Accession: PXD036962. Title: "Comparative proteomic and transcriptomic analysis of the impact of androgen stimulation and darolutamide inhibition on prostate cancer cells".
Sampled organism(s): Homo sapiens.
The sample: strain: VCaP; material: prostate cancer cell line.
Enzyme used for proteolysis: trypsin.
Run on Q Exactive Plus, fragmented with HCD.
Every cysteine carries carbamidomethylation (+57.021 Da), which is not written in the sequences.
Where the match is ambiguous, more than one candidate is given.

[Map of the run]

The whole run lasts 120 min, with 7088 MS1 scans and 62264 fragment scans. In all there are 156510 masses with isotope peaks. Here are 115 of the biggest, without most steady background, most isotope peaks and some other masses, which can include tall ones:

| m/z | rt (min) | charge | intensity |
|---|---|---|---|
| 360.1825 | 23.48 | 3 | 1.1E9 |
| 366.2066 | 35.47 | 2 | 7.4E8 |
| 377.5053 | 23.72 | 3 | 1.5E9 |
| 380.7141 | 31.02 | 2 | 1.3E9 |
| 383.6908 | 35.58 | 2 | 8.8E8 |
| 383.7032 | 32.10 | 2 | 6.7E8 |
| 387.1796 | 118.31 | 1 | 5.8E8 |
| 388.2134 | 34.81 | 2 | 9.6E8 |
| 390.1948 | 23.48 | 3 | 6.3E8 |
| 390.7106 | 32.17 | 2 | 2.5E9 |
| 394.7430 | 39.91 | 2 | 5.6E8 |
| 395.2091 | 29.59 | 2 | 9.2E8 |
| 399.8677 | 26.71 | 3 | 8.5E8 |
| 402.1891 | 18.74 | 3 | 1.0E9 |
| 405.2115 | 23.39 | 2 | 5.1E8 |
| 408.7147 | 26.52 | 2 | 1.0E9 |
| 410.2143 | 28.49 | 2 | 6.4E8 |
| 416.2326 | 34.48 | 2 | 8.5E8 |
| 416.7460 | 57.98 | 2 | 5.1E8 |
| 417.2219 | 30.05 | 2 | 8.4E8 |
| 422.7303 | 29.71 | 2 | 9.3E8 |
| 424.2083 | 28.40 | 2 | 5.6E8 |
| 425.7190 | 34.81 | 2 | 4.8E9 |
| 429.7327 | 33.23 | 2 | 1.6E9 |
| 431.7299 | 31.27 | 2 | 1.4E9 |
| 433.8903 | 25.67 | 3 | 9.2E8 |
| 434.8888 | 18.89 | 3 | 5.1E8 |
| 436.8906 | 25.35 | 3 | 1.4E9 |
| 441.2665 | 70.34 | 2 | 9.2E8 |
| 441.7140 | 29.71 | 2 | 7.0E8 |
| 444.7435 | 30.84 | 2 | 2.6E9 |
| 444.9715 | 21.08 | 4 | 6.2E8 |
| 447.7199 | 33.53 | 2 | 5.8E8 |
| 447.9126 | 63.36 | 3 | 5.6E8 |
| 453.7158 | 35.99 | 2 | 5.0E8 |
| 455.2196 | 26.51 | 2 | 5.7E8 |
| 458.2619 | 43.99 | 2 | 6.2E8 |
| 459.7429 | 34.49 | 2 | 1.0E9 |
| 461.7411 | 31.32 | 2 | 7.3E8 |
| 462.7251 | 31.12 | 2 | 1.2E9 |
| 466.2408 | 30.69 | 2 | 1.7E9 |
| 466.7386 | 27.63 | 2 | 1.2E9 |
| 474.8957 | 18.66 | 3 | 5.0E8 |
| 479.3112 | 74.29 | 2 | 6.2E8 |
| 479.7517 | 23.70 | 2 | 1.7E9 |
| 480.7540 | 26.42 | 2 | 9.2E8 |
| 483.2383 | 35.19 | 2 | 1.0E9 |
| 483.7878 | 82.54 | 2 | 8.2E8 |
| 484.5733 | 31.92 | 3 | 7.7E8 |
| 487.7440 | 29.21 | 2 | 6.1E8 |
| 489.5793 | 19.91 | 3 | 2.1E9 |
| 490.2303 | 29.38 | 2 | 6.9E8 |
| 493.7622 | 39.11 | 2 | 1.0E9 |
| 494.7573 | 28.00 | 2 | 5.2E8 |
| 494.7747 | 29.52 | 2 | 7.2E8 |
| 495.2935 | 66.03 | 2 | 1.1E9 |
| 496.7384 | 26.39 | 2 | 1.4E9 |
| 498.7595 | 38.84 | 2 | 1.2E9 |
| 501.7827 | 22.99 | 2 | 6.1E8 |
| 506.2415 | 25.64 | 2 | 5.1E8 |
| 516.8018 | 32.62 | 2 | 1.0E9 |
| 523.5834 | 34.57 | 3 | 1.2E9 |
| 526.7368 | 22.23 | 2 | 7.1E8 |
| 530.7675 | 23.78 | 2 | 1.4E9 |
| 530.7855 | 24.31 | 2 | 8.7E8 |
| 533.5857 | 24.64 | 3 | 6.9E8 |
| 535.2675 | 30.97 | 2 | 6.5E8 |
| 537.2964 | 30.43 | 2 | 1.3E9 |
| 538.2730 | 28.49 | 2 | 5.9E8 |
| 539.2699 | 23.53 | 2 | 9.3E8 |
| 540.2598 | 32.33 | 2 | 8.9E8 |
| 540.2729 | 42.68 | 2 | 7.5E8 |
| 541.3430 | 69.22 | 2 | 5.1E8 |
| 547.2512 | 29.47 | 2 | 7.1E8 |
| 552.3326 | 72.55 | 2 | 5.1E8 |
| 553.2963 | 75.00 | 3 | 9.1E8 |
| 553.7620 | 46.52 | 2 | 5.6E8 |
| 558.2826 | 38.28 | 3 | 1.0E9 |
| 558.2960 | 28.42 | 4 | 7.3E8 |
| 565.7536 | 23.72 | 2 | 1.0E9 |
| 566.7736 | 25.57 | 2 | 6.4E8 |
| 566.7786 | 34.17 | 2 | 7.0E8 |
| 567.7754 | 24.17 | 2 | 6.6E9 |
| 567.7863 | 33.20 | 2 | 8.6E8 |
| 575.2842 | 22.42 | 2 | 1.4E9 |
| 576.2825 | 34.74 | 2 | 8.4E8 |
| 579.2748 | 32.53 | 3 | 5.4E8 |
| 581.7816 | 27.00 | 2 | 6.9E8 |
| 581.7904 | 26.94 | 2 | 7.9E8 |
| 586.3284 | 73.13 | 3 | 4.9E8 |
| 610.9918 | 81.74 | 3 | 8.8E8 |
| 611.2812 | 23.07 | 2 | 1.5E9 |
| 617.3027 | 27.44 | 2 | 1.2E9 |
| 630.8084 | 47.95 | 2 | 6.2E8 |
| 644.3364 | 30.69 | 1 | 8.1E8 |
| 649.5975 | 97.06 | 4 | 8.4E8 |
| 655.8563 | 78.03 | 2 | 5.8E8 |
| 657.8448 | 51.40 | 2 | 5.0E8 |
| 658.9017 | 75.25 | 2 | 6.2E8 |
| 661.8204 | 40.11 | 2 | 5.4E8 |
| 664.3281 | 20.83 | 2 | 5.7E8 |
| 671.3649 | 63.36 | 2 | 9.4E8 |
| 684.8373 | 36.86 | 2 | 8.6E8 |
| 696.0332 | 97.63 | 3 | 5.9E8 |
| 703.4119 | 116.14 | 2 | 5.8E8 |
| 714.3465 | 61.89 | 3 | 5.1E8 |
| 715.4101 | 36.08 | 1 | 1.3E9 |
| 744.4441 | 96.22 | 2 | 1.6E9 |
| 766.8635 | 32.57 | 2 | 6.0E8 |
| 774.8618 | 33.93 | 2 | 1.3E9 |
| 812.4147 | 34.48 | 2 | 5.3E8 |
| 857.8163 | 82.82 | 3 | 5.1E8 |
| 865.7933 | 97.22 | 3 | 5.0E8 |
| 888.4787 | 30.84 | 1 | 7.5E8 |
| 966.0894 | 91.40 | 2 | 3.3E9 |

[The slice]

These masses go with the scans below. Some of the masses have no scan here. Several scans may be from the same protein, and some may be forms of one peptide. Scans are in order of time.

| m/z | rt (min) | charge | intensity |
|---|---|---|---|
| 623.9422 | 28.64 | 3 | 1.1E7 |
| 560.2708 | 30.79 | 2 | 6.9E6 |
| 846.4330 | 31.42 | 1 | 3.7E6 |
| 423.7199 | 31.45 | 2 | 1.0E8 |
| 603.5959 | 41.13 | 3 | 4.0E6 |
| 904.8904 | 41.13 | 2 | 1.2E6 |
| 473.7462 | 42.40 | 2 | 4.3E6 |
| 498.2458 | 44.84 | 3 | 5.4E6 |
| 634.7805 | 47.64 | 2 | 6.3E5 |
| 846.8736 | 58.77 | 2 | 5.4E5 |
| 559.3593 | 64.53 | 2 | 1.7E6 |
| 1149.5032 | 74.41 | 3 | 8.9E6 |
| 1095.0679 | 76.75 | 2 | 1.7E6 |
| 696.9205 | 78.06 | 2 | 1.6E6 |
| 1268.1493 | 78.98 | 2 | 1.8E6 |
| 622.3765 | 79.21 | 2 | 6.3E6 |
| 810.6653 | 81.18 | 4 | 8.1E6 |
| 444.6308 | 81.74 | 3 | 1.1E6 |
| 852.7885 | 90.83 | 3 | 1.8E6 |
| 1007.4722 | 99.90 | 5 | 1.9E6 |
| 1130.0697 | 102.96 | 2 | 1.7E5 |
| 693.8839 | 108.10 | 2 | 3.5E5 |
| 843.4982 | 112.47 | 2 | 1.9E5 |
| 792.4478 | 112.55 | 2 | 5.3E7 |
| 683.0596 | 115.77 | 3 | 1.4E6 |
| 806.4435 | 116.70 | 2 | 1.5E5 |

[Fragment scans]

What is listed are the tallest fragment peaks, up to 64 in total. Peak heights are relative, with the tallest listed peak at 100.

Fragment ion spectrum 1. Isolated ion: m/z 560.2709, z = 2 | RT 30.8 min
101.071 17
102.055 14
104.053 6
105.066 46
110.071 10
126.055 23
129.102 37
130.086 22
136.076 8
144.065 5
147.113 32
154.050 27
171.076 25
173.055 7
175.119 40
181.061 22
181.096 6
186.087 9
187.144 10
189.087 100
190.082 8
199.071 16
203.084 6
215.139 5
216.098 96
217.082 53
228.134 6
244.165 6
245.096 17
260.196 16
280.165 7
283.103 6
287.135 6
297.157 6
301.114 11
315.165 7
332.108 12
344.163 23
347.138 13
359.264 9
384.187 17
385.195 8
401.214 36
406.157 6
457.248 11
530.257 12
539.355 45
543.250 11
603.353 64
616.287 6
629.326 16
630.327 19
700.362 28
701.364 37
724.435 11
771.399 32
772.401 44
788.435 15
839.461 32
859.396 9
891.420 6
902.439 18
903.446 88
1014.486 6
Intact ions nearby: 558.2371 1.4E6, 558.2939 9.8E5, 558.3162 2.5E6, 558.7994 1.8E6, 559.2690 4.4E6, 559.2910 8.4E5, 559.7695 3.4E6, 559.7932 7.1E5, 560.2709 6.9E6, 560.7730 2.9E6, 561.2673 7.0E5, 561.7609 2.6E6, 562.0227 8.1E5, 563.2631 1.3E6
Peptide call: SEDGQPM(ox)VLK
Confidence in the match: confident, 99%
Lower-ranked matches: none found
From: Lysine-specific demethylase 3B (KDM3B, Q7LBC6)
Peak assignments: 189.087 is a(2), 603.353 is y(5), 217.082 is b(2), 539.355 is y(5)-64, 129.102 is y(1)-18, 839.461 is y(8)-64, 771.399 is y(7)-17, 147.113 is y(1), 344.163 is internal PM(ox)V, 130.086 is y(1)-17, 101.071 is imm Q, 199.071 is b(2)-18, 260.196 is y(2), 788.435 is y(7), 102.055 is imm E, 332.108 is b(3), 724.435 is y(7)-64, 301.114 is internal DGQ, 457.248 is internal PM(ox)VL, 359.264 is y(3), 104.053 is imm M, 1014.486 is y(9)-18

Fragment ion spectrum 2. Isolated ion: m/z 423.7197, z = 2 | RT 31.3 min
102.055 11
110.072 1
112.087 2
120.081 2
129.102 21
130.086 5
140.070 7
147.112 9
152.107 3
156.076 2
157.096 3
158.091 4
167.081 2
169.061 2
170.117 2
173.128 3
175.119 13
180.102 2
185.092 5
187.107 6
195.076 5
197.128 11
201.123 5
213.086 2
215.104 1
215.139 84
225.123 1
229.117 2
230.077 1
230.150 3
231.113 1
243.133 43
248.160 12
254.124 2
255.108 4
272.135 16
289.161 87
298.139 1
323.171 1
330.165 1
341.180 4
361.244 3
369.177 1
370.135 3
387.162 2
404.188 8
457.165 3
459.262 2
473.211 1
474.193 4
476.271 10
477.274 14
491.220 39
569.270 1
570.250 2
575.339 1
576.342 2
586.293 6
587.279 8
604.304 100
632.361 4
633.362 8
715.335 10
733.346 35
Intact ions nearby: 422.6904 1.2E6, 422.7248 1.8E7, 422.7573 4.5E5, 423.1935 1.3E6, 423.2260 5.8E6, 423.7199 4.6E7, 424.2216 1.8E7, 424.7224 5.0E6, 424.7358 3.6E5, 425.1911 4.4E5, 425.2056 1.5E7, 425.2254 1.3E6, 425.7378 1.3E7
Peptide call: LELSDNR
Confidence in the match: confident, 99%
Lower-ranked matches: none found
From: Acidic leucine-rich nuclear phosphoprotein 32 family member A (ANP32A, P39687)
Peak assignments: 604.304 is y(5), 289.161 is y(2), 215.139 is a(2), 243.133 is b(2), 491.220 is y(4), 733.346 is y(6), 272.135 is y(2)-17, 175.119 is y(1), 102.055 is imm E, 715.335 is y(6)-18, 404.188 is y(3), 587.279 is y(5)-17, 586.293 is y(5)-18, 201.123 is internal LS, 474.193 is y(4)-17, 158.091 is y(1)-17, 173.128 is internal LS-28, 112.087 is imm R-17, 387.162 is y(3)-17, 330.165 is internal ELS, 225.123 is b(2)-18, 230.077 is internal DN, 473.211 is y(4)-18

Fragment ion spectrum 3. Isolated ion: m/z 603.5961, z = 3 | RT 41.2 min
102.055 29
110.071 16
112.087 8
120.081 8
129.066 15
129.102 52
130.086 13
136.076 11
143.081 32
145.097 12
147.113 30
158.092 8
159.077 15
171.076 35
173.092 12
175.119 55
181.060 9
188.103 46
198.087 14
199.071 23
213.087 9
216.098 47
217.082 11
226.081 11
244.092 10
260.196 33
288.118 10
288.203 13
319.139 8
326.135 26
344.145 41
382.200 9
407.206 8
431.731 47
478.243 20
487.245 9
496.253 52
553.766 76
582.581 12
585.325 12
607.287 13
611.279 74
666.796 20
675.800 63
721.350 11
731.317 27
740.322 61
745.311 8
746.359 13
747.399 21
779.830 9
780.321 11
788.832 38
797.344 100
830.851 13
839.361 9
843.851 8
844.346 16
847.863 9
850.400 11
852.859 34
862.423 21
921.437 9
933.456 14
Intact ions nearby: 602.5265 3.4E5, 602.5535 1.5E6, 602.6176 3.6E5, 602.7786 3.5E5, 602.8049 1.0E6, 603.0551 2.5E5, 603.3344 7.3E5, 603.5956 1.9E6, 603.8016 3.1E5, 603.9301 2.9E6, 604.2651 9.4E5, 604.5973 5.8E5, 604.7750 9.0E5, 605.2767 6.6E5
Peptide call: NTNEEDDEVREAMTR
Confidence in the match: confident, 99%
Lower-ranked matches: none found
From: Double-strand break repair protein MRE11 (MRE11, P49959)
Peak assignments: 797.344 is y(13)^2, 553.766 is y(9)^2, 611.279 is y(10)^2, 675.800 is y(11)^2, 740.322 is y(12)^2, 175.119 is y(1), 496.253 is y(8)^2, 431.731 is y(7)^2, 216.098 is b(2), 188.103 is a(2), 344.145 is internal DEV, 788.832 is y(13)-17^2, 102.055 is imm E, 731.317 is y(12)-18^2, 326.135 is internal DEV-18, 199.071 is b(2)-17, 666.796 is y(11)-18^2, 478.243 is y(4), 198.087 is b(2)-18, 607.287 is y(5), 746.359 is y(6)-17, 226.081 is internal NE-18, 244.092 is internal NE, 847.863 is y(14)^2, 487.245 is y(8)-18^2, 839.361 is y(14)-17^2, 382.200 is y(6)^2, 158.092 is y(1)-17, 407.206 is y(3), 112.087 is imm R-17

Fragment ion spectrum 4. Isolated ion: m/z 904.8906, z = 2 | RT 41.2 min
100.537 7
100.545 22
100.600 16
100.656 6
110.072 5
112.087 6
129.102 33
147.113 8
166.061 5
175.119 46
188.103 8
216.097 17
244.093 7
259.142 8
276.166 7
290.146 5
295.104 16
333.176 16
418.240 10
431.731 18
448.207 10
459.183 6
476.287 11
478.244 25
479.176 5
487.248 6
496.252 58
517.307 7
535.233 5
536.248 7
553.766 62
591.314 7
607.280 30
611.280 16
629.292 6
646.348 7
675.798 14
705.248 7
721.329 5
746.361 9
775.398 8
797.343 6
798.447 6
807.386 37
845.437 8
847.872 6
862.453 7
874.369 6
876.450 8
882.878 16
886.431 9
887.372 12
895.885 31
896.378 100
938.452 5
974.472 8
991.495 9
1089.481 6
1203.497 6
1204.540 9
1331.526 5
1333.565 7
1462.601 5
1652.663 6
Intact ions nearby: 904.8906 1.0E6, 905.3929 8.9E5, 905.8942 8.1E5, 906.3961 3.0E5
Same neutral mass as scan 3, in a different charge state and at about the same time. The peaks in common include that scan's y(5), y(7)^2, y(8)^2, y(9)^2, y(10)^2, y(11)^2, y(13)^2 and y(14)^2.
Peptide call: NTNEEDDEVREAMTR
Confidence in the match: confident, 99%
Lower-ranked matches: none found
From: Double-strand break repair protein MRE11 (MRE11, P49959)
Peak assignments: 896.378 is precursor-17^2, 553.766 is y(9)^2, 496.252 is y(8)^2, 175.119 is y(1), 895.885 is precursor-18^2, 607.280 is y(5), 478.244 is y(4), 431.731 is y(7)^2, 216.097 is b(2), 611.280 is y(10)^2, 675.798 is y(11)^2, 991.495 is y(8), 746.361 is y(6)-17, 974.472 is y(8)-17, 259.142 is y(2)-17, 188.103 is a(2), 1333.565 is y(11)-17, 276.166 is y(2), 862.453 is y(7), 244.093 is internal NE, 797.343 is y(13)^2, 459.183 is b(4), 112.087 is imm R-17, 847.872 is y(14)^2, 487.248 is y(8)-18^2, 1462.601 is y(12)-17, 1331.526 is b(11)

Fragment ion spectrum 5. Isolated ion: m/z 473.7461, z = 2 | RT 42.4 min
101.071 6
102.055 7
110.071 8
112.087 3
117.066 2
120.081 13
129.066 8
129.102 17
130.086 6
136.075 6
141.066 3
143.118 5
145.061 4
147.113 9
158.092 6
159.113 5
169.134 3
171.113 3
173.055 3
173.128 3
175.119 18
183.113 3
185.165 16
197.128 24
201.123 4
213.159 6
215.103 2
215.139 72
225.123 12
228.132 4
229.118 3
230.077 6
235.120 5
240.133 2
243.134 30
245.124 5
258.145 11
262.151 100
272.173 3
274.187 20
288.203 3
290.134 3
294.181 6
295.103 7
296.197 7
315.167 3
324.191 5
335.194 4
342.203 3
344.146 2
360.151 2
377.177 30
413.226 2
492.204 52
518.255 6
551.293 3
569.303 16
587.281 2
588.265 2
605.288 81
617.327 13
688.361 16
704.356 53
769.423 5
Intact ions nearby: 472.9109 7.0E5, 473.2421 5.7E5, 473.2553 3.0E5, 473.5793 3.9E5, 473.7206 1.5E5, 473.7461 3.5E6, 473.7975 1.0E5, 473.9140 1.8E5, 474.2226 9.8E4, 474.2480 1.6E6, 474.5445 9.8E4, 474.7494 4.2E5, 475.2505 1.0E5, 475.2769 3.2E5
Peptide call: ELVLDN(deam)SR
Confidence in the match: confident, 99%
Lower-ranked matches: none found
From: Acidic leucine-rich nuclear phosphoprotein 32 family member A (ANP32A, P39687)
Peak assignments: 262.151 is y(2), 605.288 is y(5), 215.139 is a(2), 704.356 is y(6), 492.204 is y(4), 243.134 is b(2), 377.177 is y(3), 175.119 is y(1), 185.165 is internal LV-28, 225.123 is b(2)-18, 102.055 is a(1), 213.159 is internal LV, 158.092 is y(1)-17, 324.191 is b(3)-18, 245.124 is y(2)-17, 201.123 is internal LD-28, 342.203 is b(3), 112.087 is imm R-17, 229.118 is internal LD, 588.265 is y(5)-17, 344.146 is internal LDN(deam), 360.151 is y(3)-17, 587.281 is y(5)-18

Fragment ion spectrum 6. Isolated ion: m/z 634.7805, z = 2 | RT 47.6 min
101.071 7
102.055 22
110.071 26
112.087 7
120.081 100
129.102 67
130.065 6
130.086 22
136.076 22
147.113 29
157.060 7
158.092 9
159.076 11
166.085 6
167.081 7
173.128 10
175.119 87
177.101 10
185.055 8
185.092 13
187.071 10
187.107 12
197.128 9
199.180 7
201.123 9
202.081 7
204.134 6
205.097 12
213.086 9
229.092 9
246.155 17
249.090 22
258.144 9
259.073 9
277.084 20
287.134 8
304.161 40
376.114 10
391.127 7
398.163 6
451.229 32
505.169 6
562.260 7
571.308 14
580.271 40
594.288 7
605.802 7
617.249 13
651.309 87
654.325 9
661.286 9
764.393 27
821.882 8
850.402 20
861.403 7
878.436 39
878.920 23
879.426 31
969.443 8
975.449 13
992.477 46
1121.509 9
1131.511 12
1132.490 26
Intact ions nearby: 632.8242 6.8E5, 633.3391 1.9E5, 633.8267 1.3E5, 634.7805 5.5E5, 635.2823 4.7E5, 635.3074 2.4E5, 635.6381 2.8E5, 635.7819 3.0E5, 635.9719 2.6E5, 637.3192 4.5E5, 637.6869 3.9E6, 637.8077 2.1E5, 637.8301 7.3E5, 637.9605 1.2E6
Peptide call: M(ox)ENNLAEFER
Confidence in the match: confident, 99%
Lower-ranked matches: none found
From: HAUS augmin-like complex subunit 8 (HAUS8, Q9BT25)
Peak assignments: 120.081 is imm F, 175.119 is y(1), 651.309 is y(5), 992.477 is y(8), 580.271 is y(4), 304.161 is y(2), 878.436 is y(7), 451.229 is y(3), 764.393 is y(6), 102.055 is imm E, 249.090 is a(2), 277.084 is b(2), 975.449 is y(8)-17, 158.092 is y(1)-17, 213.086 is b(2)-64, 1121.509 is y(9), 259.073 is b(2)-18, 229.092 is internal NN, 287.134 is y(2)-17, 112.087 is imm R-17, 391.127 is b(3), 861.403 is y(7)-17, 562.260 is y(4)-18, 505.169 is b(4)

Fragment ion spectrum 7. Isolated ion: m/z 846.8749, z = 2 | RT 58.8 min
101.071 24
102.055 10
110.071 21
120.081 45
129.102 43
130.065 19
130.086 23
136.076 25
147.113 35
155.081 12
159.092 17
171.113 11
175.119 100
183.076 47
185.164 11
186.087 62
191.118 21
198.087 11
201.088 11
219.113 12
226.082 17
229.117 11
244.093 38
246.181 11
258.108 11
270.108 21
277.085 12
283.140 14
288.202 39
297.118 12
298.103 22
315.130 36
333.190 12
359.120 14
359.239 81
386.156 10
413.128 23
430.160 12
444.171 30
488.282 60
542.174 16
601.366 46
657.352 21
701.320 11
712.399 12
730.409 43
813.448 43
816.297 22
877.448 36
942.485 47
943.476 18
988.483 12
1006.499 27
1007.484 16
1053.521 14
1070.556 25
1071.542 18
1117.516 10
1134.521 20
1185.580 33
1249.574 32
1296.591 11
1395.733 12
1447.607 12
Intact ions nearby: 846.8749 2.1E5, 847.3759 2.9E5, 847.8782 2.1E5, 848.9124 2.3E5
Peptide call: (ac)-SANEDQEM(ox)ELEALR
Confidence in the match: confident, 99%
Lower-ranked matches: none found
From: RWD domain-containing protein 4 (RWDD4, Q6NW29)
Peak assignments: 175.119 is y(1), 359.239 is y(3), 186.087 is internal AN, 488.282 is y(4), 942.485 is y(8)-64, 183.076 is b(2)-18, 601.366 is y(5), 730.409 is y(6), 813.448 is y(7)-64, 288.202 is y(2), 244.093 is internal NE, 877.448 is y(7), 315.130 is b(3), 1185.580 is y(10)-64, 1249.574 is y(10), 444.171 is b(4), 101.071 is imm Q, 298.103 is b(3)-17, 816.297 is b(7), 226.082 is internal NE-18, 542.174 is b(5)-17, 359.120 is internal NED, 988.483 is y(8)-18, 712.399 is y(6)-18, 430.160 is internal ANED, 297.118 is b(3)-18, 277.085 is internal EM(ox), 258.108 is internal QE, 201.088 is b(2), 102.055 is a(1), 1117.516 is y(9)-17

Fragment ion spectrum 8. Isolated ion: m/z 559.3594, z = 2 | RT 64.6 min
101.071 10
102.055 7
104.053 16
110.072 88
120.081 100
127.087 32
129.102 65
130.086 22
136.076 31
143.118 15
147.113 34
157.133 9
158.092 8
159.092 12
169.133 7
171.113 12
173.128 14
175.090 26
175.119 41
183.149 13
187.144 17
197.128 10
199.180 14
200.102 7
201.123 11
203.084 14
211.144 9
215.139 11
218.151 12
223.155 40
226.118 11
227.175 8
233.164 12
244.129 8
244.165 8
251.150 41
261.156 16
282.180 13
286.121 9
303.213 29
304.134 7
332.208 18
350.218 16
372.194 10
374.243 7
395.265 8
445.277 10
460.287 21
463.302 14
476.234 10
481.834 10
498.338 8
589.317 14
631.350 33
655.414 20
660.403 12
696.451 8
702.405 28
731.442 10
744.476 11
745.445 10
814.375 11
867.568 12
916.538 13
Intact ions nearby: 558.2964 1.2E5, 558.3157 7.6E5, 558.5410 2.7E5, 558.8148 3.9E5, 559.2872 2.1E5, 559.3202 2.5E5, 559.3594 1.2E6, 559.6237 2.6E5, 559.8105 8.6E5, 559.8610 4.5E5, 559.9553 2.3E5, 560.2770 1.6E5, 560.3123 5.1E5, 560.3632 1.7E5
Peptide call: HLVLPIALNK
Confidence in the match: confident, 99%
Lower-ranked matches: none found
From: Integrator complex subunit 14 (INTS14, Q96SY0)
Peak assignments: 110.072 is imm H, 129.102 is y(1)-18, 251.150 is b(2), 223.155 is a(2), 147.113 is y(1), 130.086 is y(1)-17, 655.414 is y(6), 332.208 is b(3)-18, 350.218 is b(3), 261.156 is y(2), 463.302 is b(4), 282.180 is internal PIA, 867.568 is y(8), 744.476 is b(7), 445.277 is y(4), 395.265 is internal LPIA, 244.129 is y(2)-17, 374.243 is y(3)
Looks chimeric with: FSHEEIAMATVTALR, charge 3, m/z 559.29; its peaks: 175.119 is y(1), 460.287 is y(4), 660.403 is y(6), 731.442 is y(7), 814.375 is b(7)

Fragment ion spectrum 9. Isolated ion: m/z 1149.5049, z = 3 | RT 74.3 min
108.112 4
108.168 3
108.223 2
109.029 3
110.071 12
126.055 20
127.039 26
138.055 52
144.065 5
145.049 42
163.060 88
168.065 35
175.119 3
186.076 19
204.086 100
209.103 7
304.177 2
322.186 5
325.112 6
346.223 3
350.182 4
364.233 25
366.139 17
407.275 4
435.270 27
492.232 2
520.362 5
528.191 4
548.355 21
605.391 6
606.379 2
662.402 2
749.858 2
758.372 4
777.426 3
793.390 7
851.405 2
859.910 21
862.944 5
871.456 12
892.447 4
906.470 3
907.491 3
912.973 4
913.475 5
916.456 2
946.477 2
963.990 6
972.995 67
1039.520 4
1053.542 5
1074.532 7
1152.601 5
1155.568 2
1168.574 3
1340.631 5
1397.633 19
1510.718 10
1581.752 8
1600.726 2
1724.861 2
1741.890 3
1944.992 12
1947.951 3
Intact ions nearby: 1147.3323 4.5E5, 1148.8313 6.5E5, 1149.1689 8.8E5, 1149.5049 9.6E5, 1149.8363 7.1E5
Peptide call: LLHALGGDDFLGMLN(HexNAc2Hex8)R isolated at M+2
Confidence in the match: fairly confident, 90%
Lower-ranked matches: none found
From: Prenylcysteine oxidase 1 (PCYOX1, Q9UHG3)
Peak assignments: 204.086 is HexNAc, 972.995 is Y1^2, 138.055 is HexNAc fragment, 168.065 is HexNAc-2H2O, 435.270 is b(4), 364.233 is b(3), 548.355 is b(5), 186.076 is HexNAc-H2O, 366.139 is HexHexNAc, 110.071 is imm H, 1944.992 is Y1, 871.456 is Y0^2, 209.103 is internal HA, 1074.532 is Y2^2, 1152.601 is b(11), 520.362 is a(5), 144.065 is HexNAc fragment, 322.186 is internal LHA, 892.447 is b(9), 407.275 is a(4), 1039.520 is b(10), 758.372 is y(14)^2, 528.191 is Hex2HexNAc, 346.223 is b(3)-18, 175.119 is y(1), 1741.890 is Y0, 777.426 is b(8), 749.858 is y(14)-17^2, 662.402 is b(7), 1155.568 is Y3^2

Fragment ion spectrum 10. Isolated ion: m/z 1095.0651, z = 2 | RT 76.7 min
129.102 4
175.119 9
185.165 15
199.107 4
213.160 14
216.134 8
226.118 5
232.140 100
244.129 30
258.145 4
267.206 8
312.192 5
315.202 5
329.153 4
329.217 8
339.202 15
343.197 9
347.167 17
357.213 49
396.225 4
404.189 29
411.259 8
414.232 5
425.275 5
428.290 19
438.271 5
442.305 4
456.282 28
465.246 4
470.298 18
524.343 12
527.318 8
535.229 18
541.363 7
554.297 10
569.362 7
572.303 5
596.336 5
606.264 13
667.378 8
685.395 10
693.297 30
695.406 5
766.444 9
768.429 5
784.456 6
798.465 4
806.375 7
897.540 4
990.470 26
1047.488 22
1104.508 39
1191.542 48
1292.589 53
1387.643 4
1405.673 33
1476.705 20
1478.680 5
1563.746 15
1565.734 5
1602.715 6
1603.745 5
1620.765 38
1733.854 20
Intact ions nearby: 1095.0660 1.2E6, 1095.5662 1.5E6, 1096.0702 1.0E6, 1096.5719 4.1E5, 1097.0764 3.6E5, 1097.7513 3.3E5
Peptide call: LVSGVLGSALTSGGPSLSAMGN(deam)GR
Confidence in the match: confident, 99%
Lower-ranked matches: none found
From: Lysine-specific demethylase 3B (KDM3B, Q7LBC6)
Peak assignments: 232.140 is y(2), 1292.589 is y(14), 357.213 is b(4), 1191.542 is y(13), 1104.508 is y(12), 1620.765 is y(18), 1405.673 is y(15), 244.129 is internal VSG, 693.297 is y(7), 404.189 is y(4), 456.282 is b(5), 990.470 is y(10), 1047.488 is y(11), 1733.854 is y(19), 1476.705 is y(16), 428.290 is a(5), 535.229 is y(5), 347.167 is y(3), 339.202 is b(4)-18, 1563.746 is y(17), 185.165 is a(2), 213.160 is b(2), 606.264 is y(6), 175.119 is y(1), 343.197 is internal VSGV, 766.444 is b(9)-18, 329.217 is a(4), 569.362 is b(6), 806.375 is y(8), 784.456 is b(9), 226.118 is internal VSG-18, 438.271 is b(5)-18, 1603.745 is y(18)-17, 695.406 is b(8)-18, 258.145 is internal LGS, 897.540 is b(10)

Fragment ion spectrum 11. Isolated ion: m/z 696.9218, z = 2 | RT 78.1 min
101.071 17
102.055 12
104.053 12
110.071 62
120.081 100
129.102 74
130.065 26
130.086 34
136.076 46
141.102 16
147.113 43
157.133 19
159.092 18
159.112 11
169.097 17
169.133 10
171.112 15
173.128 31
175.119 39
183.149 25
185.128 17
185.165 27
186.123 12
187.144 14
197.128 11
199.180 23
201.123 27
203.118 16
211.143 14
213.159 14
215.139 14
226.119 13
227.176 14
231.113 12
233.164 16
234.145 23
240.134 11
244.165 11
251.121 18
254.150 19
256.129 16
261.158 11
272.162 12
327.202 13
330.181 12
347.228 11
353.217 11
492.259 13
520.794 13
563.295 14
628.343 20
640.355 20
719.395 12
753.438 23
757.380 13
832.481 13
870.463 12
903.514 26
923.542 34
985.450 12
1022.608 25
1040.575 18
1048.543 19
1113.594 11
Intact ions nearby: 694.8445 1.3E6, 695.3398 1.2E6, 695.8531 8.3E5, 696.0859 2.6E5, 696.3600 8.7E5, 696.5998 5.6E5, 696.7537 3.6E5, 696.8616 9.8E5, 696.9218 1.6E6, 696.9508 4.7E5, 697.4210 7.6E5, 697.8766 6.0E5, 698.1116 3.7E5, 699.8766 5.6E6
Peptide call: IASVVGILGHLASR
Confidence in the match: confident, 99%
Lower-ranked matches: none found
From: Integrator complex subunit 5 (INTS5, Q6P9B9)
Peak assignments: 110.071 is imm H, 175.119 is y(1), 923.542 is y(9), 1022.608 is y(10), 753.438 is y(7), 640.355 is y(6), 254.150 is b(3)-18, 157.133 is a(2), 185.128 is b(2), 272.162 is b(3), 244.165 is a(3), 353.217 is b(4)-18

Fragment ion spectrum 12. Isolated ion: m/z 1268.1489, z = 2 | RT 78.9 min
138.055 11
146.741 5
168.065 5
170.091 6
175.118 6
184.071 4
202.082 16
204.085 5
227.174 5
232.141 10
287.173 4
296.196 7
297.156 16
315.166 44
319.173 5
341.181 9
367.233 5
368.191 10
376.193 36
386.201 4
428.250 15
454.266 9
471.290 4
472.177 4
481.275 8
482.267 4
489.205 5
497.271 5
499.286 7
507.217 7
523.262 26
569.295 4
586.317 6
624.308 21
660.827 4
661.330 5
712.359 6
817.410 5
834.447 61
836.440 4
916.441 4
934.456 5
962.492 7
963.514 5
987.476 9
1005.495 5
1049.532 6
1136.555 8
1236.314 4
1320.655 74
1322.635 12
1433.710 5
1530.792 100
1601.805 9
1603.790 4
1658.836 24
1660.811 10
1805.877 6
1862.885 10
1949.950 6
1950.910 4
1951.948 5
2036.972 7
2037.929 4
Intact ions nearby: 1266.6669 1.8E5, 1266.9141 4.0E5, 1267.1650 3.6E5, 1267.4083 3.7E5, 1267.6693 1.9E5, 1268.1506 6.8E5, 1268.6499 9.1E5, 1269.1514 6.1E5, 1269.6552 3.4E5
Peptide call: NSILASSGFGAPLPSSSQPLTFGSGR
Confidence in the match: confident, 99%
Lower-ranked matches: none found
From: Lysine-specific demethylase 3B (KDM3B, Q7LBC6)
Peak assignments: 1530.792 is y(15), 1320.655 is y(13), 834.447 is y(8), 315.166 is b(3), 376.193 is y(4), 523.262 is y(5), 1658.836 is y(17), 624.308 is y(6), 202.082 is b(2), 297.156 is b(3)-18, 428.250 is b(4), 232.141 is y(2), 987.476 is b(11)-18, 1601.805 is y(16), 1136.555 is y(11), 481.275 is b(5)-18, 962.492 is y(9), 499.286 is b(5), 2036.972 is y(21), 1049.532 is y(10), 1949.950 is y(20), 712.359 is b(8)-18, 175.118 is y(1), 586.317 is b(6), 661.330 is y(13)^2+i, 934.456 is b(10), 319.173 is y(3), 227.174 is internal IL, 1005.495 is b(11), 817.410 is y(8)-17, 1433.710 is y(14), 471.290 is a(5), 916.441 is b(10)-18, 184.071 is b(2)-18, 569.295 is b(6)-17, 482.267 is b(5)-17, 660.827 is y(13)^2, 287.173 is a(3)

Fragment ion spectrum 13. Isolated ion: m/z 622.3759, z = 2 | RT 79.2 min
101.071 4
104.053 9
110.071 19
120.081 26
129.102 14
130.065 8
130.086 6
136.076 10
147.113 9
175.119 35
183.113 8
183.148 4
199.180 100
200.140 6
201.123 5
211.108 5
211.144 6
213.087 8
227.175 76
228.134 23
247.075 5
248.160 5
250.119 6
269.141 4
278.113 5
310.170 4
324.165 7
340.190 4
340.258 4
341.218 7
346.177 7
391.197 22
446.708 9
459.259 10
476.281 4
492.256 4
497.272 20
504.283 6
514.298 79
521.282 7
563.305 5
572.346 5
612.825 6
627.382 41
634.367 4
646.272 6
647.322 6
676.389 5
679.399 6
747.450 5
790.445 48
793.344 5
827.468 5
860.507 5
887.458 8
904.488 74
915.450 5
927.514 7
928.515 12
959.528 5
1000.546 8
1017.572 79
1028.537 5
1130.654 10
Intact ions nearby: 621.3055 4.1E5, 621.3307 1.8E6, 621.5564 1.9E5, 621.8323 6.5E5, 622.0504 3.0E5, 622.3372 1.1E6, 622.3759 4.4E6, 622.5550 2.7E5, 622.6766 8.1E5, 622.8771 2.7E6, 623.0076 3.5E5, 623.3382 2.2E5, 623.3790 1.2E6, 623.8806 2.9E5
Peptide call: ILLNYLPLER
Confidence in the match: confident, 99%
Lower-ranked matches: none found
From: TBC1 domain family member 13 (TBC1D13, Q9NVG8)
Peak assignments: 199.180 is a(2), 1017.572 is y(8), 514.298 is y(4), 227.175 is b(2), 904.488 is y(7), 790.445 is y(6), 627.382 is y(5), 175.119 is y(1), 228.134 is internal LN, 391.197 is internal LNY, 497.272 is y(4)-17, 136.076 is imm Y, 1130.654 is y(9), 1000.546 is y(8)-17, 887.458 is y(7)-17, 341.218 is internal LLN, 504.283 is internal LLNY, 200.140 is internal LN-28, 250.119 is internal NY-28, 211.144 is internal LP, 278.113 is internal NY, 340.258 is b(3), 183.148 is internal LP-28

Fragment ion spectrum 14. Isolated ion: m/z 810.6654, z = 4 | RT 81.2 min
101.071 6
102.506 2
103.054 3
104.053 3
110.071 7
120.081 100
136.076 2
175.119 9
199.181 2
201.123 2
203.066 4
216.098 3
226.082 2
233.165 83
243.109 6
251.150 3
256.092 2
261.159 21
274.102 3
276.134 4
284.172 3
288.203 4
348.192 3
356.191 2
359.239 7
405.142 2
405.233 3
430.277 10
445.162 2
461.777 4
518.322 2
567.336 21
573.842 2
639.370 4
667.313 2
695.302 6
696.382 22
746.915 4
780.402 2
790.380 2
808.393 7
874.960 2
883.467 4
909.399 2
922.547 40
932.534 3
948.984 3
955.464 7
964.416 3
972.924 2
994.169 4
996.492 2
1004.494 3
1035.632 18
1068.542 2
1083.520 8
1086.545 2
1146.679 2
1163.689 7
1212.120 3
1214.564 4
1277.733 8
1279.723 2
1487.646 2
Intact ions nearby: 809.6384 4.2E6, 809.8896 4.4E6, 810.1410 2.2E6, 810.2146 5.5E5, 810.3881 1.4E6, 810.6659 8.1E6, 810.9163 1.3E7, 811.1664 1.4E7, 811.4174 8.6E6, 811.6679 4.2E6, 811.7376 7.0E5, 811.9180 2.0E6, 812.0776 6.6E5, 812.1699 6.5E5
Peptide call: FLSDANGLHLFQMGTDSQNQILLEHAALR
Confidence in the match: confident, 99%
Lower-ranked matches: none found
From: Lysine-specific demethylase 3B (KDM3B, Q7LBC6)
Peak assignments: 120.081 is imm F, 233.165 is a(2), 922.547 is y(8), 696.382 is y(6), 567.336 is y(5), 261.159 is b(2), 1035.632 is y(9), 430.277 is y(4), 175.119 is y(1), 1277.733 is y(11), 359.239 is y(3), 110.071 is imm H, 1163.689 is y(10), 955.464 is b(9), 243.109 is internal QN, 101.071 is imm Q, 461.777 is y(8)^2, 883.467 is y(16)^2, 746.915 is y(13)^2, 288.203 is y(2), 203.066 is internal SD, 276.134 is internal FQ, 639.370 is y(11)^2, 251.150 is internal LH, 284.172 is y(5)^2, 274.102 is internal SDA, 405.233 is y(7)^2, 348.192 is b(3), 1004.494 is y(18)-17^2, 948.984 is y(17)^2, 216.098 is internal SQ, 104.053 is imm M, 201.123 is internal LS, 1086.545 is y(19)^2, 518.322 is y(9)^2, 356.191 is internal NQI, 256.092 is internal SDA-18, 1068.542 is b(10), 405.142 is internal MGTD

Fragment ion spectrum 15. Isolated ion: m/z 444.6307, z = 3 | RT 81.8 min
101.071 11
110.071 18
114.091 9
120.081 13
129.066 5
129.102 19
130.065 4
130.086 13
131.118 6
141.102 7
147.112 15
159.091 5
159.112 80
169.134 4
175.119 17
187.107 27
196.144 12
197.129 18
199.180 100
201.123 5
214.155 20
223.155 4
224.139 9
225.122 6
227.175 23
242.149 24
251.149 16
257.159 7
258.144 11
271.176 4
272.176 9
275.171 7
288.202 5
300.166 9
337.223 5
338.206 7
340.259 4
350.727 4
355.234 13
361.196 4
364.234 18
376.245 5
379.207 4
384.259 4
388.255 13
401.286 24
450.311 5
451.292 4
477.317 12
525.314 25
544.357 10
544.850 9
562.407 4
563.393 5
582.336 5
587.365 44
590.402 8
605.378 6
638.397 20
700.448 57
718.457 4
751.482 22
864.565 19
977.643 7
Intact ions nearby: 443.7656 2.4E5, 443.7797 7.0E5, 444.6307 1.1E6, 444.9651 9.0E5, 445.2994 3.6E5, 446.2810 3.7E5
Peptide call: LIQLLLLHLQK
Confidence in the match: confident, 99%
Lower-ranked matches: none found
From: Integrator complex subunit 5 (INTS5, Q6P9B9)
Peak assignments: 199.180 is a(2), 525.314 is y(4), 227.175 is b(2), 751.482 is y(6), 638.397 is y(5), 864.565 is y(7), 129.102 is y(1)-18, 364.234 is internal LLH, 110.071 is imm H, 147.112 is y(1), 355.234 is b(3), 388.255 is y(3), 130.086 is y(1)-17, 477.317 is internal LLLH, 101.071 is imm Q, 258.144 is y(2)-17, 544.850 is y(9)-17^2, 338.206 is b(3)-17, 257.159 is y(2)-18, 275.171 is y(2), 977.643 is y(8), 563.393 is b(5)-18, 337.223 is b(3)-18, 376.245 is y(6)^2, 450.311 is b(4)-18, 451.292 is b(4)-17, 340.259 is internal LLL, 379.207 is internal HLQ

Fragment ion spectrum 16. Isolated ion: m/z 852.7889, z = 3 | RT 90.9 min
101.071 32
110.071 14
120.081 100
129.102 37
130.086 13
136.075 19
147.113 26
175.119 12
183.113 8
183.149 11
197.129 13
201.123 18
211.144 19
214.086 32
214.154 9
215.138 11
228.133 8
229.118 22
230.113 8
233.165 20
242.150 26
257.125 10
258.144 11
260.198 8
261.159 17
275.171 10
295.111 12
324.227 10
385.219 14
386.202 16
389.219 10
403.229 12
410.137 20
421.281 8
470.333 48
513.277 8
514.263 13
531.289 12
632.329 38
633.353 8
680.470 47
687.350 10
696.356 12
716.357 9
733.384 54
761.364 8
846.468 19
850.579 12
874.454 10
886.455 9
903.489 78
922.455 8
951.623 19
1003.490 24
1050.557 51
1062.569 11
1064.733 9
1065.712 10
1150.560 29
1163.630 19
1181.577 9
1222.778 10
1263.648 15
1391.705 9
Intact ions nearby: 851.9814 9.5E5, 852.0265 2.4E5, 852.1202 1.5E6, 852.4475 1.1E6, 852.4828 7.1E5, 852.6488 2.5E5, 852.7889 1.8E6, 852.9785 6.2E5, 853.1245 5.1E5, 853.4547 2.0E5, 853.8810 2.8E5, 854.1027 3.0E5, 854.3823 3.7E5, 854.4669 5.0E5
Peptide call: LDTSSEKLEFLQLFGLTTQQQK isolated at M+2
Confidence in the match: confident, 99%
Lower-ranked matches: none found
From: Genetic suppressor element 1 (GSE1, Q14687)
Peak assignments: 120.081 is imm F, 903.489 is y(8), 733.384 is y(6), 1050.557 is y(9), 632.329 is y(5), 129.102 is y(1)-18, 101.071 is imm Q, 1150.560 is b(10), 147.113 is y(1), 242.150 is internal LQ, 1003.490 is b(9), 229.118 is b(2), 233.165 is internal FL-28, 846.468 is y(7), 1163.630 is y(10), 201.123 is a(2), 261.159 is internal FL, 386.202 is y(3)-17, 1263.648 is b(11), 385.219 is y(3)-18, 197.129 is internal LT-18, 130.086 is y(1)-17, 514.263 is y(4)-17, 531.289 is y(4), 403.229 is y(3), 696.356 is b(12)^2, 215.138 is internal LT, 258.144 is y(2)-17, 389.219 is internal FLQ, 874.454 is b(8), 275.171 is y(2), 257.125 is internal QQ, 687.350 is b(12)-18^2, 1391.705 is b(12), 886.455 is y(8)-17, 214.154 is internal LQ-28, 716.357 is y(6)-17, 513.277 is y(4)-18, 230.113 is internal TQ, 761.364 is b(7)

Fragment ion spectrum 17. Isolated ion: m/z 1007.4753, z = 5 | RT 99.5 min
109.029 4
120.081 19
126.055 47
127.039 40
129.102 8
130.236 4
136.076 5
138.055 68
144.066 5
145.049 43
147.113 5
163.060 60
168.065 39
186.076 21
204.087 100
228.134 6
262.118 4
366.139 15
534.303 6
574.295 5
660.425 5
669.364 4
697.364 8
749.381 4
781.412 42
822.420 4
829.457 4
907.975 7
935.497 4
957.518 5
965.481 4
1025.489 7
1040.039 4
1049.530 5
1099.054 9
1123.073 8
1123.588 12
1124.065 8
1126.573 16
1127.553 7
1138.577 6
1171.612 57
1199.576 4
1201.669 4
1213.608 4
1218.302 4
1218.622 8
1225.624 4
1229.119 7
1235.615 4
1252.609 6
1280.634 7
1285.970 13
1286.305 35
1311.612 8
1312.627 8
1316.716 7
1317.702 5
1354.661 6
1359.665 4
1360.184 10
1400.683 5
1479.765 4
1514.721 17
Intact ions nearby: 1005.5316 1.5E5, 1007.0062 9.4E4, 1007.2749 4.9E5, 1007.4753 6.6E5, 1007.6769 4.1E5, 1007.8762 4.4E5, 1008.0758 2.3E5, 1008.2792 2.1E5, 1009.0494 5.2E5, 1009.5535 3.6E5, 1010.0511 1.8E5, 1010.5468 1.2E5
Peptide call: KMSN(HexNAc2Hex6)ITFLNFDPPIEEFHQYYQHIVTTLVK isolated at M+2
Confidence in the match: fairly confident, 90%
Lower-ranked matches: none found
From: Prenylcysteine oxidase 1 (PCYOX1, Q9UHG3)
Peak assignments: 204.087 is HexNAc, 138.055 is HexNAc fragment, 1171.612 is y(19)^2, 781.412 is y(19)^3, 168.065 is HexNAc-2H2O, 1286.305 is Y1^3+i, 186.076 is HexNAc-H2O, 120.081 is imm F, 366.139 is HexHexNAc, 1285.970 is Y1^3, 129.102 is y(1)-18, 1123.073 is y(18)^2, 1229.119 is y(20)^2, 228.134 is internal NI, 1049.530 is b(9), 144.066 is HexNAc fragment, 136.076 is imm Y, 660.425 is y(6), 147.113 is y(1), 574.295 is b(5), 935.497 is b(8), 1359.665 is y(22)^2, 262.118 is internal NF, 1218.302 is Y0^3, 822.420 is b(7)

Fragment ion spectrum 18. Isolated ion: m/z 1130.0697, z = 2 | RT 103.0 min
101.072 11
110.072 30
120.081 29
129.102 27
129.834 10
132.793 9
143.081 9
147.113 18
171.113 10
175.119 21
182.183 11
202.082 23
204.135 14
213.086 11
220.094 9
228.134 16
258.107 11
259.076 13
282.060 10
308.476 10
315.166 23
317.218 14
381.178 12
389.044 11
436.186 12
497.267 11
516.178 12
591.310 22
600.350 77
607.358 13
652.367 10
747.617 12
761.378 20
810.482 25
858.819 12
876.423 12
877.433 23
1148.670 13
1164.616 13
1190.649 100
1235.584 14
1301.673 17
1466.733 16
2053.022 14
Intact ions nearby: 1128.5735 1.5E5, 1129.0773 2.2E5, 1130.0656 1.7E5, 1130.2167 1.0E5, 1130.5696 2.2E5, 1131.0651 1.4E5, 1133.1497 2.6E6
Peptide call: SNLMM(ox)SLFEPGPEPLPWLGK
Confidence in the match: tentative, 55%
Lower-ranked matches: SNLM(ox)MSLFEPGPEPLPWLGK, doubtful, 35%
From: Integrator complex subunit 14 (INTS14, Q96SY0)
Peak assignments (best match): 1190.649 is y(11), 600.350 is y(5), 120.081 is imm F, 129.102 is y(1)-18, 810.482 is y(7), 202.082 is b(2), 315.166 is b(3), 591.310 is internal PGPEPL, 147.113 is y(1), 228.134 is internal NL, 317.218 is y(3), 204.135 is y(2), 607.358 is internal PLPWL, 381.178 is internal EPGP, 876.423 is b(8)-64, 171.113 is internal LG

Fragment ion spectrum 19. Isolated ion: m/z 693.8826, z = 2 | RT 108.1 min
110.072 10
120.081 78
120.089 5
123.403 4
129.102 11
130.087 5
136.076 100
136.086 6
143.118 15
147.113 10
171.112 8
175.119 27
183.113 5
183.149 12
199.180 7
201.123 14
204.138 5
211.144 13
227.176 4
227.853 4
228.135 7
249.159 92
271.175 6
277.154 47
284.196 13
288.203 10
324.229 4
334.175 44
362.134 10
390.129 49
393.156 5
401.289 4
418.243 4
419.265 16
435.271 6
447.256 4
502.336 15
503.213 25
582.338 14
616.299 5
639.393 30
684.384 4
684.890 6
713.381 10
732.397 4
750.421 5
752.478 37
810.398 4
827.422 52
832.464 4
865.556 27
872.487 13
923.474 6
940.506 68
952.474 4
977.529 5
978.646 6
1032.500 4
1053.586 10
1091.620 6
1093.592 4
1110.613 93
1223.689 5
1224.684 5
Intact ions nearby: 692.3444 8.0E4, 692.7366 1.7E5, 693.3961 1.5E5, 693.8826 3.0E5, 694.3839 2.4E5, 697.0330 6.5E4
Peptide call: YLGIINMFFIR
Confidence in the match: confident, 99%
Lower-ranked matches: none found
From: C2 domain-containing protein 5 (C2CD5, Q86YS7)
Peak assignments: 136.076 is imm Y, 1110.613 is y(9), 249.159 is a(2), 120.081 is imm F, 940.506 is y(7), 827.422 is y(6), 277.154 is b(2), 334.175 is b(3), 175.119 is y(1), 419.265 is a(4), 143.118 is internal LG-28, 582.338 is y(4), 284.196 is internal LGI, 1053.586 is y(8), 288.203 is y(2), 713.381 is y(5), 171.112 is internal LG, 199.180 is internal II-28, 228.135 is internal IN, 271.175 is y(2)-17, 435.271 is y(3), 923.474 is y(7)-17, 1224.684 is y(10)+i, 393.156 is internal NMF, 1223.689 is y(10), 1093.592 is y(9)-17, 810.398 is y(6)-17, 418.243 is y(3)-17, 227.176 is internal II, 447.256 is b(4)

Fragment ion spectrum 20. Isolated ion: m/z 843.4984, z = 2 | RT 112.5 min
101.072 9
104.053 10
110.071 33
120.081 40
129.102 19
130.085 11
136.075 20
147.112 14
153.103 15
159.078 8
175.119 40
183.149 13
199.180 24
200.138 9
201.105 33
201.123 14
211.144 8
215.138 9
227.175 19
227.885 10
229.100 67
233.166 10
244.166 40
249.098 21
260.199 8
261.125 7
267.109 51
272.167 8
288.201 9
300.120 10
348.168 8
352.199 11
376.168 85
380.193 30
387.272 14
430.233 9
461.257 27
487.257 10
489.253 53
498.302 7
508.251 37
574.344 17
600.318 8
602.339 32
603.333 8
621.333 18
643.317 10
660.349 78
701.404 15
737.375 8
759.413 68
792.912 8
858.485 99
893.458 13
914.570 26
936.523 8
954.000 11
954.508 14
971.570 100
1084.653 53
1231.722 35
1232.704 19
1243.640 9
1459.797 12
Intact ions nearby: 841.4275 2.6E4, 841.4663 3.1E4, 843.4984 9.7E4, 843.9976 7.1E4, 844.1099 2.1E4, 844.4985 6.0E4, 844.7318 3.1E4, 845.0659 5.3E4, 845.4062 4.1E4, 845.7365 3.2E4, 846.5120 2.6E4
Peptide call: LLPMFIIVVPGMISR
Confidence in the match: confident, 99%
Lower-ranked matches: none found
From: Sodium/myo-inositol cotransporter (SLC5A3, P53794)
Peak assignments: 971.570 is y(9), 858.485 is y(8), 376.168 is internal PMF, 660.349 is y(6), 759.413 is y(7), 229.100 is internal PM, 489.253 is y(4)-17, 1084.653 is y(10), 120.081 is imm F, 175.119 is y(1), 1231.722 is y(11), 201.105 is internal PM-28, 602.339 is b(5), 199.180 is a(2), 227.175 is b(2), 574.344 is a(5), 701.404 is internal PMFIIV, 201.123 is internal IS, 183.149 is internal LP-28, 643.317 is y(6)-17, 104.053 is imm M, 211.144 is internal LP

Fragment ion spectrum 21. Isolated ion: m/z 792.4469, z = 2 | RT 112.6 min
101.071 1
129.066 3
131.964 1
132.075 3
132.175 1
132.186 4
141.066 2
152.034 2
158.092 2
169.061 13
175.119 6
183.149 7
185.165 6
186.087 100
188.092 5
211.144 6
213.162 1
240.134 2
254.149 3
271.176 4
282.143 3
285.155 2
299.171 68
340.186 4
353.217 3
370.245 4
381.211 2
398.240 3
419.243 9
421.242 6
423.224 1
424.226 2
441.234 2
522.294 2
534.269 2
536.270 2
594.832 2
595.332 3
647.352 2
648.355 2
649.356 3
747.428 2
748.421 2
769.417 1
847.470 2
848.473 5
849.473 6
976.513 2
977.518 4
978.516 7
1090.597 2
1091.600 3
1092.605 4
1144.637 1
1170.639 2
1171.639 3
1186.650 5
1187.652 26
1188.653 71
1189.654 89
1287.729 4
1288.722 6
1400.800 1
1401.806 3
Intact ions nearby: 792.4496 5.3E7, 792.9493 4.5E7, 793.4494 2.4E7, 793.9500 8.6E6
Peptide call: GQLVPLETVLDMLR
Confidence in the match: confident, 99%
Lower-ranked matches: none found
From: Adenylate kinase isoenzyme 1 (AK1, P00568)
Peak assignments: 186.087 is b(2), 299.171 is b(3), 169.061 is b(2)-17, 419.243 is y(3), 183.149 is internal PL-28, 211.144 is internal PL, 175.119 is y(1), 1186.650 is y(10), 370.245 is a(4), 271.176 is a(3), 340.186 is internal PLE, 398.240 is b(4), 282.143 is b(3)-17, 441.234 is internal PLET, 381.211 is b(4)-17, 847.470 is y(7), 158.092 is a(2), 647.352 is y(5), 534.269 is y(4), 976.513 is y(8), 101.071 is imm Q

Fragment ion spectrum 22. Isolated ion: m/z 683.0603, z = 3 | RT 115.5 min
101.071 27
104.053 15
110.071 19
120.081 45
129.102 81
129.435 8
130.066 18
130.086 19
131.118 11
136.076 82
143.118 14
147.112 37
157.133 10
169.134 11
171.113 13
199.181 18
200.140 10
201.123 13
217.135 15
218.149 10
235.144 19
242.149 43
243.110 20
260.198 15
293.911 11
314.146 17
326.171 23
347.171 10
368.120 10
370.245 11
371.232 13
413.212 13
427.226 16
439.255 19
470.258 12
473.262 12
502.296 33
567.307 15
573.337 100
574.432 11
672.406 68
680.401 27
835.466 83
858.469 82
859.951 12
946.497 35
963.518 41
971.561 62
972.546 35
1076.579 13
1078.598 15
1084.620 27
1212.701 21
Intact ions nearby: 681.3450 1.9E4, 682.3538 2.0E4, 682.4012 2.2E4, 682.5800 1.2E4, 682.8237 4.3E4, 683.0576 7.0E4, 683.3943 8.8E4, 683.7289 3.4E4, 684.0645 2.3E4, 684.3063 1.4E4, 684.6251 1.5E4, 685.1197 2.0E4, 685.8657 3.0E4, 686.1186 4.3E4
Peptide call: KYPIDLAGLLQYVANQLK
Confidence in the match: confident, 99%
Lower-ranked matches: none found
From: THO complex subunit 2 (THOC2, Q8NI27)
Peak assignments: 573.337 is y(5), 835.466 is y(7), 136.076 is imm Y, 858.469 is b(8), 129.102 is y(1)-18, 672.406 is y(6), 971.561 is b(9), 242.149 is internal LQ, 963.518 is y(8), 147.112 is y(1), 946.497 is y(8)-17, 502.296 is b(4), 101.071 is imm Q, 1084.620 is b(10), 326.171 is internal PID, 1212.701 is b(11), 243.110 is internal NQ, 130.086 is y(1)-17, 439.255 is internal PIDL, 314.146 is internal ANQ, 260.198 is y(2), 143.118 is internal GL-28, 413.212 is internal VANQ, 171.113 is internal GL, 371.232 is y(3)-17, 370.245 is y(3)-18

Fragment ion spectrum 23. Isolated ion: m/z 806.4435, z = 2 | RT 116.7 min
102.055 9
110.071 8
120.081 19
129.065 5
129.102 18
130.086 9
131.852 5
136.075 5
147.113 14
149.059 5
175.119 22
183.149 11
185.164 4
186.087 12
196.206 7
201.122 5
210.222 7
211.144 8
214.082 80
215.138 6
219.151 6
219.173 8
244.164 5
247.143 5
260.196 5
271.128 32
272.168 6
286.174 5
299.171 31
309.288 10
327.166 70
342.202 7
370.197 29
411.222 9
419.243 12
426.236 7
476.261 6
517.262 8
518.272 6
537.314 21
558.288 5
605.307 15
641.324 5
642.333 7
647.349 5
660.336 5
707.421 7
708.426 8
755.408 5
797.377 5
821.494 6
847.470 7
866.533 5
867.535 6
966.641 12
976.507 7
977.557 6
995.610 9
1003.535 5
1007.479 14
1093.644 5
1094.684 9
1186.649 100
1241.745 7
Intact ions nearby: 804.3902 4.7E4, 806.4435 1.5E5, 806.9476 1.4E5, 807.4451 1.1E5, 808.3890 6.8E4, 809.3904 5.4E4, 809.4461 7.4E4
Against scan 21, the neutral mass is about 27.99 Da heavier. Recurring here: scan 21's y(1), y(3), y(5), y(7), y(8) and y(10). Shifted by that mass: that scan's b(2) to 214.082, b(3) to 327.166, b(4) to 426.236.
Peptide call: (fo)-GQLVPLETVLDMLR
Confidence in the match: fairly confident, 90%
Lower-ranked matches: none found
From: Adenylate kinase isoenzyme 1 (AK1, P00568)
Peak assignments: 1186.649 is y(10), 214.082 is b(2), 327.166 is b(3), 299.171 is a(3), 175.119 is y(1), 419.243 is y(3), 186.087 is a(2), 183.149 is internal PL-28, 102.055 is imm E, 211.144 is internal PL, 847.470 is y(7), 976.507 is y(8), 426.236 is b(4), 201.122 is internal TV, 647.349 is y(5)

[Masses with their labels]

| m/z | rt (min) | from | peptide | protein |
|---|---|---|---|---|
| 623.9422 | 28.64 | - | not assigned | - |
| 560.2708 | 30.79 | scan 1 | SEDGQPM(ox)VLK | KDM3B |
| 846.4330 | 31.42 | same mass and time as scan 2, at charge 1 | LELSDNR | ANP32A |
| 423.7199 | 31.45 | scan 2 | LELSDNR | ANP32A |
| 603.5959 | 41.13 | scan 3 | NTNEEDDEVREAMTR | MRE11 |
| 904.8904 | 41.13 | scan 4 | NTNEEDDEVREAMTR | MRE11 |
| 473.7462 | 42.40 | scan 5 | ELVLDN(deam)SR | ANP32A |
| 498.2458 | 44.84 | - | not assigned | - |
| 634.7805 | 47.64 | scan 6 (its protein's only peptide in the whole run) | M(ox)ENNLAEFER | HAUS8 (rests on one peptide) |
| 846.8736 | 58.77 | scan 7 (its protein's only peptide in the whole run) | (ac)-SANEDQEM(ox)ELEALR | RWDD4 (rests on one peptide) |
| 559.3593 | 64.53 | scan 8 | HLVLPIALNK | INTS14 |
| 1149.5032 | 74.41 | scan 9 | LLHALGGDDFLGMLN(HexNAc2Hex8)R isolated at M+2 | PCYOX1 |
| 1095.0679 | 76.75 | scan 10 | LVSGVLGSALTSGGPSLSAMGN(deam)GR | KDM3B |
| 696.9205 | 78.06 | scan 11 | IASVVGILGHLASR | INTS5 |
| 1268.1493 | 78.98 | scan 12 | NSILASSGFGAPLPSSSQPLTFGSGR | KDM3B |
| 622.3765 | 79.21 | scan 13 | ILLNYLPLER | TBC1D13 |
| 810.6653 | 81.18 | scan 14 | FLSDANGLHLFQMGTDSQNQILLEHAALR | KDM3B |
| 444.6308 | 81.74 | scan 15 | LIQLLLLHLQK | INTS5 |
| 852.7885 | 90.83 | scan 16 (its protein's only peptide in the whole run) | LDTSSEKLEFLQLFGLTTQQQK isolated at M+2 | GSE1 (rests on one peptide) |
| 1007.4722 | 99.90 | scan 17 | KMSN(HexNAc2Hex6)ITFLNFDPPIEEFHQYYQHIVTTLVK isolated at M+2 | PCYOX1 |
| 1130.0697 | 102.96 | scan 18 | SNLMM(ox)SLFEPGPEPLPWLGK (site uncertain) | INTS14 |
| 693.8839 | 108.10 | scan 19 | YLGIINMFFIR | C2CD5 |
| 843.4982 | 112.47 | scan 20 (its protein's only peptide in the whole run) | LLPMFIIVVPGMISR | SLC5A3 (rests on one peptide) |
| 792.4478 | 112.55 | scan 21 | GQLVPLETVLDMLR | AK1 |
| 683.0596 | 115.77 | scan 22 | KYPIDLAGLLQYVANQLK | THOC2 |
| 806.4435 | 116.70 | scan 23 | (fo)-GQLVPLETVLDMLR | AK1 |

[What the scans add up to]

- Scans 1, 10, 12 and 14: 4 peptides of Lysine-specific demethylase 3B (KDM3B, Q7LBC6). These scans cover residues 147-175, 464-489, 701-724 and 1475-1484 of its 1761 residues.
- Scans 2 and 5: 2 peptides of Acidic leucine-rich nuclear phosphoprotein 32 family member A (ANP32A, P39687). These scans cover residues 21-28 and 69-75 of its 249 residues.
- Scans 8 and 18: 2 peptides of Integrator complex subunit 14 (INTS14, Q96SY0). These scans cover residues 271-280 and 346-365 of its 518 residues.
- Scans 9 and 17: 2 peptides of Prenylcysteine oxidase 1 (PCYOX1, Q9UHG3). These scans cover residues 182-197 and 320-349 of its 505 residues.
- Scans 11 and 15: 2 peptides of Integrator complex subunit 5 (INTS5, Q6P9B9). These scans cover residues 291-304 and 438-448 of its 1019 residues.